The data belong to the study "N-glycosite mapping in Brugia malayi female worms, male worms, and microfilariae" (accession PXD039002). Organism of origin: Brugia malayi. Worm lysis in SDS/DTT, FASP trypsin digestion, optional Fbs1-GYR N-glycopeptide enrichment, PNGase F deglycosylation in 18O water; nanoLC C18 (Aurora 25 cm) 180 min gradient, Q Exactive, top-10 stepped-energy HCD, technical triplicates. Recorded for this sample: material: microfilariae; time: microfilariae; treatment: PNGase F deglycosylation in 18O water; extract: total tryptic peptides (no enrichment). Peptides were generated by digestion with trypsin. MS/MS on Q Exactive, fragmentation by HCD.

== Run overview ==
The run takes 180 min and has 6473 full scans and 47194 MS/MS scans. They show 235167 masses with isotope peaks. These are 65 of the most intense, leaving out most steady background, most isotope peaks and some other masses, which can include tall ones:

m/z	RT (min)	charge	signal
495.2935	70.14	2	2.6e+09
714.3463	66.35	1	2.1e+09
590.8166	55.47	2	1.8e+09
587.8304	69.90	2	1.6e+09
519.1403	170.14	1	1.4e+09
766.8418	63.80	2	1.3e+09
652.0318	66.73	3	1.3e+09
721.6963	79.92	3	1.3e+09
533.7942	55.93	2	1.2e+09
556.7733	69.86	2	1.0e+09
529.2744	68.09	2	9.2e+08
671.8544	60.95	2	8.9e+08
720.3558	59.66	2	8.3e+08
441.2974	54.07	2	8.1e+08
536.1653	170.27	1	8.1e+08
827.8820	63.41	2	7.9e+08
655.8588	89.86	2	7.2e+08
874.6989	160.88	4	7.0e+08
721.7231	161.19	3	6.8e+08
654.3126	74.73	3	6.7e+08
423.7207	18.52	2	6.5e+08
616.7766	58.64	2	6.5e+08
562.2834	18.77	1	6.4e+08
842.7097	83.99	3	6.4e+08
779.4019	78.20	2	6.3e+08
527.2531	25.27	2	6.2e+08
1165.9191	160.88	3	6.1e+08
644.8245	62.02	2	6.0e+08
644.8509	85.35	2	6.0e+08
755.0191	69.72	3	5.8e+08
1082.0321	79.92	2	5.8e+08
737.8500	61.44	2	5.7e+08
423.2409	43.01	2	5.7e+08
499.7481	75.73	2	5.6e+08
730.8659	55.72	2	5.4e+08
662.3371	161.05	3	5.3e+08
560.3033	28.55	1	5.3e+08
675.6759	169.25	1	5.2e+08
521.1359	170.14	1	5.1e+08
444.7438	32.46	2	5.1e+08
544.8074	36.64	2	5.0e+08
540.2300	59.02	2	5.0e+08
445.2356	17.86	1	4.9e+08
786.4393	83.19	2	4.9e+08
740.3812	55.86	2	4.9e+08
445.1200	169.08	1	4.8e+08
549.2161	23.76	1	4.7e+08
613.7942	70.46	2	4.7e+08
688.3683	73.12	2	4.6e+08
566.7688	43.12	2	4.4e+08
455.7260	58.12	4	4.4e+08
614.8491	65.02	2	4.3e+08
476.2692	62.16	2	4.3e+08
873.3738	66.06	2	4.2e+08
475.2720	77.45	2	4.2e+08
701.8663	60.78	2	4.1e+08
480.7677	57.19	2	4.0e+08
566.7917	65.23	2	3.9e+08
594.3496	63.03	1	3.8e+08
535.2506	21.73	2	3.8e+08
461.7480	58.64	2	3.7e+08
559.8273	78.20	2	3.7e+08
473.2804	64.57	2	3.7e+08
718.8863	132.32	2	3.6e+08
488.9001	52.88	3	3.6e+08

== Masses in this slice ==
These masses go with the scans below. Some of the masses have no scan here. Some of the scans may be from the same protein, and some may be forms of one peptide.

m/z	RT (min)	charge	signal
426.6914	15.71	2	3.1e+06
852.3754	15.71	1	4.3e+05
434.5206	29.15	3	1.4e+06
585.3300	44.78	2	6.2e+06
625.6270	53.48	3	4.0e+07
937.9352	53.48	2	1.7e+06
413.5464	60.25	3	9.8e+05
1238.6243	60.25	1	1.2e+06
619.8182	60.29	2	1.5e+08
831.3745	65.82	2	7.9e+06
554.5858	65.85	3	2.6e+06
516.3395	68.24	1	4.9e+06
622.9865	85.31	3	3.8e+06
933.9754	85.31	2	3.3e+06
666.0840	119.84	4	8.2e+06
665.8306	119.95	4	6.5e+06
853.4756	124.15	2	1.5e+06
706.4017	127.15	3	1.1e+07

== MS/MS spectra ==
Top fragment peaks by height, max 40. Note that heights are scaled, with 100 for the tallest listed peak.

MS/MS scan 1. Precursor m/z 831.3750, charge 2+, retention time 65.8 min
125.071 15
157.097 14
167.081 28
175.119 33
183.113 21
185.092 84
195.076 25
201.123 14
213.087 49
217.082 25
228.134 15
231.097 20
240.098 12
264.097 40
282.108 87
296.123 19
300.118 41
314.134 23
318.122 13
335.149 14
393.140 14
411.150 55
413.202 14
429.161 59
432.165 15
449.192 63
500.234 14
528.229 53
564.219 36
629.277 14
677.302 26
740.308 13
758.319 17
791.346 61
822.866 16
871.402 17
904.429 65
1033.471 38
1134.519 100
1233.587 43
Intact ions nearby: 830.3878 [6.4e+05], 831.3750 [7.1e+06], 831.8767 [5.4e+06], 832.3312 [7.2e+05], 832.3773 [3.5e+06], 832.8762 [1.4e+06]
Candidates, best first: {"DPSEVTELNLDNC(+57.02)R": "confident"}
Protein: Bm5853 (Bm5853, A0A1I9GDI3)
Fragment matches:
175.119	y1
183.113	int VT-H2O
185.092	a2
195.076	b2-H2O
201.123	int VT
213.087	b2
217.082	int SE
228.134	int LN
231.097	int TE
282.108	b3-H2O
296.123	int PSE-H2O
300.118	b3
314.134	int PSE
318.122	y2-NH3
335.149	y2
411.150	b4-H2O
413.202	int PSEV
429.161	b4
432.165	y3-NH3
449.192	y3
500.234	a5
528.229	b5
564.219	y4
629.277	b6
677.302	y5
740.308	b7-H2O
758.319	b7
791.346	y6
822.866	parent-NH3²⁺
871.402	b8
904.429	y7
1033.471	y8
1134.519	y9
1233.587	y10

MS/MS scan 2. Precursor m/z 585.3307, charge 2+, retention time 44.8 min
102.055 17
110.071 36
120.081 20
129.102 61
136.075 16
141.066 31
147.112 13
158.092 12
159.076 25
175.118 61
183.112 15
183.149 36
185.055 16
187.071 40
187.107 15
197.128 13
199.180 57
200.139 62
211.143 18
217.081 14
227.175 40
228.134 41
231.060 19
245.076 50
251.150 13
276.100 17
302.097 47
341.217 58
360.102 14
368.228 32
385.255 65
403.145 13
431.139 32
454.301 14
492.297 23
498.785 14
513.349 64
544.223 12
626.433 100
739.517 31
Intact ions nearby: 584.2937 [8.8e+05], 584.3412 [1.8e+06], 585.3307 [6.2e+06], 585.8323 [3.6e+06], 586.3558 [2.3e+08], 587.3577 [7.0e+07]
Candidates, best first: {"ADDEIIKPIR": "confident"}
Protein: Cytochrome c oxidase subunit 4 (bma-cox-4, A0A0J9XP44)
Fragment matches:
102.055	imm(E)
158.092	y1-NH3
159.076	a2
175.118	y1
183.149	int PI-CO
187.071	b2
199.180	int II-CO
211.143	int PI
217.081	int DE-CO
227.175	int II
231.060	int DD
245.076	int DE
302.097	b3
360.102	int DDE
368.228	y3-NH3
385.255	y3
403.145	a4
431.139	b4
492.297	y8²⁺
513.349	y4
544.223	b5
626.433	y5
739.517	y6

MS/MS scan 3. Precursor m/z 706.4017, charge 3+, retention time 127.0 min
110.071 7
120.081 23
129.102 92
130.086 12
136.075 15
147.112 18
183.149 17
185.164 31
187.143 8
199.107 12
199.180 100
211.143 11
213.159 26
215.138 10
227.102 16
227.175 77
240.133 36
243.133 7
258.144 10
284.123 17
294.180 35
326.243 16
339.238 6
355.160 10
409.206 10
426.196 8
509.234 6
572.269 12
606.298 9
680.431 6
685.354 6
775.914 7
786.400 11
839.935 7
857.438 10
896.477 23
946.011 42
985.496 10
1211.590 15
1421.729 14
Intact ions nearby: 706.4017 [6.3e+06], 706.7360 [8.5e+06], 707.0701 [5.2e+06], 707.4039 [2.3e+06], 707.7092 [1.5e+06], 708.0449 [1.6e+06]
Candidates, best first: {"ILVLEKPLPEGAATLYDFK": "confident"}
Protein: Cytochrome c oxidase subunit 4 (bma-cox-4, A0A0J9XP44)
Fragment matches:
120.081	imm(F)
129.102	y1-H2O
130.086	y1-NH3
136.075	imm(Y)
147.112	y1
183.149	int PL-CO
185.164	int LV-CO
187.143	int TL-CO
199.107	int PE-CO
199.180	a2
211.143	int PL
213.159	int LV
215.138	int TL
227.102	int PE
227.175	b2
240.133	int EK-H2O
243.133	int LE
258.144	int EK
284.123	int PEG
294.180	y2
326.243	b3
339.238	int KPL
355.160	int PEGA
409.206	y3
426.196	int PEGAA
572.269	y4
606.298	y11²⁺
685.354	y5
786.400	y6
839.935	y15²⁺
857.438	y7
896.477	y16²⁺
946.011	y17²⁺
985.496	y9
1211.590	y11
1421.729	y13

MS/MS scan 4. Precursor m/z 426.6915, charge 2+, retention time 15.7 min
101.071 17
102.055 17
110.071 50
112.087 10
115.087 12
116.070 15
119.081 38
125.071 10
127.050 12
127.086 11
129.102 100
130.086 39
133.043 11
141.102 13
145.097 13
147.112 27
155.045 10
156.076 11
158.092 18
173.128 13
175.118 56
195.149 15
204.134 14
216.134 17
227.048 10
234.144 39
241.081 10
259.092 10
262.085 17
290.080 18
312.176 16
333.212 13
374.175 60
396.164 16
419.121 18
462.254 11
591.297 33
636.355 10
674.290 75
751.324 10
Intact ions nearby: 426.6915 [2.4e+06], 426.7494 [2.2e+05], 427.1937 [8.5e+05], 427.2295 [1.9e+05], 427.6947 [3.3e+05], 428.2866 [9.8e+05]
Candidates, best first: {"TC(+57.02)EEVSK": "confident"}
Protein: Isocitrate dehydrogenase [NAD] subunit, mitochondrial (bma-idhb-1, A0A0H5S228)
Fragment matches:
102.055	imm(E)
129.102	y1-H2O
130.086	y1-NH3
133.043	imm(C(cam))
147.112	y1
216.134	y2-H2O
234.144	y2
262.085	b2
333.212	y3
419.121	int C(+57.02)EE
462.254	y4
591.297	y5
751.324	y6

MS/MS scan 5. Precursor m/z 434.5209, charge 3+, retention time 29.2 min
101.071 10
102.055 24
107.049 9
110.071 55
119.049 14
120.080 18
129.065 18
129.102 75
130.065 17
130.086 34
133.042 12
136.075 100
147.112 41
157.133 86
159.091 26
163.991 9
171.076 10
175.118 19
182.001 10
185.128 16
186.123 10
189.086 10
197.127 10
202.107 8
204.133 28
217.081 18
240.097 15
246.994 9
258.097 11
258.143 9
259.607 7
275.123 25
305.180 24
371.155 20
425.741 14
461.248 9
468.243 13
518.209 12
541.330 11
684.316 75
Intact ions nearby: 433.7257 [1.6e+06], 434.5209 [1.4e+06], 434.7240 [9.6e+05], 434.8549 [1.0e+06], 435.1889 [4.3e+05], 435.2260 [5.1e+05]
Candidates, best first: {"HHNEYC(+57.02)WQK": "confident"}
Protein: Cytochrome c oxidase subunit 4 (bma-cox-4, A0A0J9XP44)
Fragment matches:
101.071	imm(Q)
102.055	imm(E)
110.071	imm(H)
129.102	y1-H2O
130.086	y1-NH3
133.042	imm(C(cam))
136.075	imm(Y)
147.112	y1
159.091	imm(W)
258.143	y2-NH3
259.607	b4²⁺
275.123	b2
371.155	b3-H2O
461.248	y3
518.209	b4

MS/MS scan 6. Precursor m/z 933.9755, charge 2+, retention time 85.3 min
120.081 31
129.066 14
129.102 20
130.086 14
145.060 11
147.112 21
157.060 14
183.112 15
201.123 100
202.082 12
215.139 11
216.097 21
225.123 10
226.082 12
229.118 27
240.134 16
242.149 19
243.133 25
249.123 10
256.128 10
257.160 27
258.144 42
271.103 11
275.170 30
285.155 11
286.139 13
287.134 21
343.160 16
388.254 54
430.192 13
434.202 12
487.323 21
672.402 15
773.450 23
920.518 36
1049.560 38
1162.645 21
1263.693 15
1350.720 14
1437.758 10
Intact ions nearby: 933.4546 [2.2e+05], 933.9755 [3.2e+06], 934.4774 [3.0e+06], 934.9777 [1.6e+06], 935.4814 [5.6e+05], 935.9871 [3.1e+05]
Candidates, best first: {"DLGGSSSTLEFTNAVIQK": "confident"}
Protein: Isocitrate dehydrogenase [NAD] subunit, mitochondrial (bma-idhb-1, A0A0H5S228)
Fragment matches:
120.081	imm(F)
129.102	y1-H2O
130.086	y1-NH3
145.060	int GS
147.112	y1
201.123	a2
202.082	int GGS
215.139	int TL
216.097	int TN
225.123	int LE-H2O
229.118	b2
242.149	int IQ
243.133	int LE
249.123	int FT
257.160	y2-H2O
258.144	a3
275.170	y2
285.155	int NAV
286.139	b3
287.134	int TNA
343.160	b4
388.254	y3
430.192	b5
434.202	int FTNA
487.323	y4
672.402	y6
773.450	y7
920.518	y8
1049.560	y9
1162.645	y10
1263.693	y11
1350.720	y12
1437.758	y13

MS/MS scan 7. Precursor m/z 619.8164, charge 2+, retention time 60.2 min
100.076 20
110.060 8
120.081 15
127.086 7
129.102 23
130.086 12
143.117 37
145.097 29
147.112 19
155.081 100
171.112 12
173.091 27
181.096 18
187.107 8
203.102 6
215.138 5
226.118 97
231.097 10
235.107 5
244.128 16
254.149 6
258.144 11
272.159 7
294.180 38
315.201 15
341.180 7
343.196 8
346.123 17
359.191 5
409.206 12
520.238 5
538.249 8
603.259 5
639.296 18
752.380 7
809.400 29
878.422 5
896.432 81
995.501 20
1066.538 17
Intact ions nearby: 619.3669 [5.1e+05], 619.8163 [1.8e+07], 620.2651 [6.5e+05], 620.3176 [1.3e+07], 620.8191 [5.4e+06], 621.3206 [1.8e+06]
Candidates, best first: {"ATAVSGLTEDFK": "confident"}
Protein: Bm5853 (Bm5853, A0A1I9GDI3)
Fragment matches:
120.081	imm(F)
129.102	y1-H2O
130.086	y1-NH3
143.117	int AV-CO
145.097	a2
147.112	y1
155.081	b2-H2O
171.112	int AV
173.091	b2
187.107	int VS
203.102	int TE-CO
215.138	int LT
226.118	b3-H2O
231.097	int TE
244.128	b3
254.149	int TAV-H2O
258.144	int AVS
272.159	int TAV
294.180	y2
315.201	a4
343.196	b4
346.123	int TED
359.191	int TAVS
409.206	y3
520.238	y4-H2O
538.249	y4
639.296	y5
752.380	y6
809.400	y7
878.422	y8-H2O
896.432	y8
995.501	y9
1066.538	y10

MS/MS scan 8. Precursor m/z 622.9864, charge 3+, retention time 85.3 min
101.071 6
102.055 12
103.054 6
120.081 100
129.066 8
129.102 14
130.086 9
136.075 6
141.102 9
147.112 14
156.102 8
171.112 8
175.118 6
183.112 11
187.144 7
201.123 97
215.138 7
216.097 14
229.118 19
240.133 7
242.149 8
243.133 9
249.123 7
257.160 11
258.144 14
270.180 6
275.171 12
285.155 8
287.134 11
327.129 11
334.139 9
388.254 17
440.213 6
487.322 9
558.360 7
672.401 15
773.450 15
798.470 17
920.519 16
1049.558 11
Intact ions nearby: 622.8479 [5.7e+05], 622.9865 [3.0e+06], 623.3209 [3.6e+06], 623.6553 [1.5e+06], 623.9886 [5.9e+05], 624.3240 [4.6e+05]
The same neutral mass as scan 6, at another charge and at about the same time. Shared peaks include that scan's y1, y2, y3, y4, y6, y7, y8 and y9.
Candidates, best first: {"DLGGSSSTLEFTNAVIQK": "confident"}
Protein: Isocitrate dehydrogenase [NAD] subunit, mitochondrial (bma-idhb-1, A0A0H5S228)
Fragment matches:
101.071	imm(Q)
102.055	imm(E)
120.081	imm(F)
129.102	y1-H2O
130.086	y1-NH3
147.112	y1
171.112	int LG
187.144	int TL-CO
201.123	a2
215.138	int TL
216.097	int TN
229.118	b2
242.149	int IQ
243.133	int LE
249.123	int FT
257.160	y2-H2O
258.144	a3
275.171	y2
285.155	int NAV
287.134	int TNA
388.254	y3
487.322	y4
558.360	y5
672.401	y6
773.450	y7
920.519	y8
1049.558	y9

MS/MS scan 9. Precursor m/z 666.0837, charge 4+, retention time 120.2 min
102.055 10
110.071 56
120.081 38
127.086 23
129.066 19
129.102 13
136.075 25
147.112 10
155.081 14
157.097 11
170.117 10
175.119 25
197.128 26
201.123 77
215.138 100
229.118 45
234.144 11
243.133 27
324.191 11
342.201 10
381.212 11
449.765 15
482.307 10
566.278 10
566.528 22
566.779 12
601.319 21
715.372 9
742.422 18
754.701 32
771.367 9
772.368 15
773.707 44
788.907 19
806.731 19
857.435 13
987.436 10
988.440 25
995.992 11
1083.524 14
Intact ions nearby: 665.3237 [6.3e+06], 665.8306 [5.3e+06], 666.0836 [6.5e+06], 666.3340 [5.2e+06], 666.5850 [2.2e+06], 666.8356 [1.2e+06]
Candidates, best first: {"EIVGPSSGGYHFIDSTDRPYPPLR at M+1": "confident"}
Protein: Cytochrome c oxidase subunit 4 (bma-cox-4, A0A0J9XP44)
Fragment matches:
102.055	a1
110.071	imm(H)
120.081	imm(F)
127.086	int GP-CO
129.102	int VG-CO
136.075	imm(Y)
155.081	int GP
157.097	int VG
175.119	y1
201.123	int ID-CO
215.138	a2
229.118	int ID
243.133	b2
324.191	b3-H2O
342.201	b3
381.212	b4-H2O
449.765	y7²⁺
482.307	y4
601.319	y10²⁺
715.372	y12²⁺
742.422	y6
754.701	y20³⁺
773.707	y21³⁺
788.907	y13²⁺
806.731	y22³⁺
857.435	y14²⁺
995.992	y17²⁺

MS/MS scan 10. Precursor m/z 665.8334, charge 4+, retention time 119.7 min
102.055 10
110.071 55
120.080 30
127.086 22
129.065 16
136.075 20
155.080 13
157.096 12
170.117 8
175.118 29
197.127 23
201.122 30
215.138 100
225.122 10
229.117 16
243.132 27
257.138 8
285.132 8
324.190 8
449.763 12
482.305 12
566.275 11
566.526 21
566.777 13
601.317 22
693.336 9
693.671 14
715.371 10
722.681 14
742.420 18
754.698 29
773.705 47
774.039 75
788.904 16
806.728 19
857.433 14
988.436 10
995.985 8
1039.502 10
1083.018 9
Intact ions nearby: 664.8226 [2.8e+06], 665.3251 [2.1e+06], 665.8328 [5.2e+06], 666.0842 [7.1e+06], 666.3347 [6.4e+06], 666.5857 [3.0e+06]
Candidates, best first: {"EIVGPSSGGYHFIDSTDRPYPPLR": "confident"}
Protein: Cytochrome c oxidase subunit 4 (bma-cox-4, A0A0J9XP44)
Fragment matches:
102.055	a1
110.071	imm(H)
120.080	imm(F)
127.086	int GP-CO
136.075	imm(Y)
155.080	int GP
157.096	int VG
175.118	y1
201.122	int ID-CO
215.138	a2
225.122	b2-H2O
229.117	int ID
243.132	b2
257.138	int HF-CO
285.132	int HF
324.190	b3-H2O
449.763	y7²⁺
482.305	y4
601.317	y10²⁺
693.336	y18³⁺
693.671	y18³⁺+i
715.371	y12²⁺
742.420	y6
754.698	y20³⁺
773.705	y21³⁺
774.039	y21³⁺+i
788.904	y13²⁺
806.728	y22³⁺
857.433	y14²⁺
995.985	y17²⁺
1039.502	y18²⁺
1083.018	y19²⁺

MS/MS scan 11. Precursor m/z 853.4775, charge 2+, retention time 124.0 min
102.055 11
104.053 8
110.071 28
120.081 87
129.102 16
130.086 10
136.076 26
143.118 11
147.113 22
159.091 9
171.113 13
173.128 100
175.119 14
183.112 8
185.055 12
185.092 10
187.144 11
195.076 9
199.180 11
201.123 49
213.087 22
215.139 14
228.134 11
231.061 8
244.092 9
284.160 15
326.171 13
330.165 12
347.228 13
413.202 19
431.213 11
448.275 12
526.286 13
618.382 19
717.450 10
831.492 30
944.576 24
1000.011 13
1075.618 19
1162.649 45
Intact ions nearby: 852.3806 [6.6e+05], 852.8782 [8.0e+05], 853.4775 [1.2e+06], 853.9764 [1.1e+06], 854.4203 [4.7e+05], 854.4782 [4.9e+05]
Candidates, best first: {"SLETLSMINVGLTSLK": "confident"}
Protein: Bm5853 (Bm5853, A0A1I9GDI3)
Fragment matches:
102.055	imm(E)
104.053	imm(M)
129.102	y1-H2O
130.086	y1-NH3
143.118	int GL-CO
147.113	y1
171.113	int GL
173.128	a2
183.112	b2-H2O
187.144	int TL-CO
201.123	b2
215.139	int TL
228.134	int IN
330.165	b3
347.228	y3
413.202	b4-H2O
431.213	b4
448.275	y4
526.286	b5-H2O
618.382	y6
717.450	y7
831.492	y8
944.576	y9
1075.618	y10
1162.649	y11

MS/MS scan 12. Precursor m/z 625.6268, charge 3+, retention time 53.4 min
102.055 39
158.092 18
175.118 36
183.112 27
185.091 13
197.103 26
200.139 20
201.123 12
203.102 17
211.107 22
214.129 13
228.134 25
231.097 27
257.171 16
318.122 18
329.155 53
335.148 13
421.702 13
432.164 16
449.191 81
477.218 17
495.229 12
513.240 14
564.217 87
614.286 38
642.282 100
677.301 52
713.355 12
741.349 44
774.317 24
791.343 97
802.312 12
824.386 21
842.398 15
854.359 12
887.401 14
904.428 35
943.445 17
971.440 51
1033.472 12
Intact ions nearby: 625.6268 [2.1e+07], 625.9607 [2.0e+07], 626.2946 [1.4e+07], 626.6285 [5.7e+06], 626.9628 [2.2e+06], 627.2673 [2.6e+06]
Relative to scan 1, the neutral mass is about 213.12 Da heavier. The peaks in common include scan 1's y1, y2, y3, y4, y5, y6, y7 and y8. Moved by the same mass: that scan's b3 to 513.240 (b5 here), b4 to 642.282 (b6 here), b5 to 741.349 (b7 here), b6 to 842.398 (b8 here), b7 to 971.440 (b9 here).
Candidates, best first: {"GRDPSEVTELNLDNC(+57.02)R": "confident"}
Protein: Bm5853 (Bm5853, A0A1I9GDI3)
Fragment matches:
102.055	imm(E)
158.092	y1-NH3
175.118	y1
183.112	int VT-H2O
185.091	int PS
197.103	b2-NH3
200.139	int LN-CO
201.123	int VT
203.102	int TE-CO
214.129	b2
228.134	int LN
231.097	int TE
318.122	y2-NH3
329.155	b3
335.148	y2
421.702	b8²⁺
432.164	y3-NH3
449.191	y3
477.218	b9-H2O²⁺
495.229	b5-H2O
513.240	b5
564.217	y4
614.286	a6
642.282	b6
677.301	y5
713.355	a7
741.349	b7
774.317	y6-NH3
791.343	y6
824.386	b8-H2O
842.398	b8
887.401	y7-NH3
904.428	y7
943.445	a9
971.440	b9
1033.472	y8

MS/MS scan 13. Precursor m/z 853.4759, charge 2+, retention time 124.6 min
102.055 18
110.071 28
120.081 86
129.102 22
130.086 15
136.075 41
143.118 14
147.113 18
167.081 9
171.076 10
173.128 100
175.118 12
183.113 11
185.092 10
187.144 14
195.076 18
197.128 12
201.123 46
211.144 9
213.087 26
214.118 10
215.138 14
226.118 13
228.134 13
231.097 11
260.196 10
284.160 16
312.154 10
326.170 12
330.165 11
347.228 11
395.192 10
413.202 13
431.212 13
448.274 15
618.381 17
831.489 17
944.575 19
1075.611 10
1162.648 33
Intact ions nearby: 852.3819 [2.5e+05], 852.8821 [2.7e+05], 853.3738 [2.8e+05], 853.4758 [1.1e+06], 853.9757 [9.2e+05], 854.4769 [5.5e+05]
The same precursor as scan 11. The peaks in common include that scan's y1, y3, y4, y6, y8, y9, y10 and y11.
Candidates, best first: {"SLETLSMINVGLTSLK": "confident"}
Protein: Bm5853 (Bm5853, A0A1I9GDI3)
Fragment matches:
102.055	imm(E)
129.102	y1-H2O
130.086	y1-NH3
147.113	y1
173.128	a2
183.113	b2-H2O
187.144	int TL-CO
197.128	int TL-H2O
201.123	b2
213.087	int ET-H2O
214.118	int NV
215.138	int TL
228.134	int IN
231.097	int ET
260.196	y2
312.154	b3-H2O
330.165	b3
347.228	y3
413.202	b4-H2O
431.212	b4
448.274	y4
618.381	y6
831.489	y8
944.575	y9
1075.611	y10
1162.648	y11

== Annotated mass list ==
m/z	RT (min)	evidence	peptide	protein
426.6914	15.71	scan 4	TC(+57.02)EEVSK	bma-idhb-1
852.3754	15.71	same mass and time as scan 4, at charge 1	TC(+57.02)EEVSK	bma-idhb-1
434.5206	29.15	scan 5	HHNEYC(+57.02)WQK	bma-cox-4
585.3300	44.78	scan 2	ADDEIIKPIR	bma-cox-4
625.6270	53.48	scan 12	GRDPSEVTELNLDNC(+57.02)R	Bm5853 (A0A1I9GDI3)
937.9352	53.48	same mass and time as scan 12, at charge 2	GRDPSEVTELNLDNC(+57.02)R	Bm5853 (A0A1I9GDI3)
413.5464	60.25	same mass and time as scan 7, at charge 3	ATAVSGLTEDFK	Bm5853 (A0A1I9GDI3)
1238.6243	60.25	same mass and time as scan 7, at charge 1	ATAVSGLTEDFK	Bm5853 (A0A1I9GDI3)
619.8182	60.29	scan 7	ATAVSGLTEDFK	Bm5853 (A0A1I9GDI3)
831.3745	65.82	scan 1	DPSEVTELNLDNC(+57.02)R	Bm5853 (A0A1I9GDI3)
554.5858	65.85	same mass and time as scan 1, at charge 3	DPSEVTELNLDNC(+57.02)R	Bm5853 (A0A1I9GDI3)
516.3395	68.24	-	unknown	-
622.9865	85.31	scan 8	DLGGSSSTLEFTNAVIQK	bma-idhb-1
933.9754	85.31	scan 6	DLGGSSSTLEFTNAVIQK	bma-idhb-1
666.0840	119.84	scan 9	EIVGPSSGGYHFIDSTDRPYPPLR at M+1	bma-cox-4
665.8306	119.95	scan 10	EIVGPSSGGYHFIDSTDRPYPPLR	bma-cox-4
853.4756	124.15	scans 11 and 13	SLETLSMINVGLTSLK	Bm5853 (A0A1I9GDI3)
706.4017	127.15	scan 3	ILVLEKPLPEGAATLYDFK	bma-cox-4

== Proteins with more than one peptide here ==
- Scans 1, 7, 11, 12 and 13: 4 peptides of Bm5853 (Bm5853, A0A1I9GDI3). These scans cover residues 42-85 of its 279 residues.
- Scans 2, 3, 5, 9 and 10: 4 peptides of Cytochrome c oxidase subunit 4 (bma-cox-4, A0A0J9XP44). These scans cover residues 29-37, 44-67, 70-79 and 161-179 of its 185 residues.
- Scans 4, 6 and 8: 2 peptides of Isocitrate dehydrogenase [NAD] subunit, mitochondrial (bma-idhb-1, A0A0H5S228). These scans cover residues 221-227 and 351-368 of its 371 residues.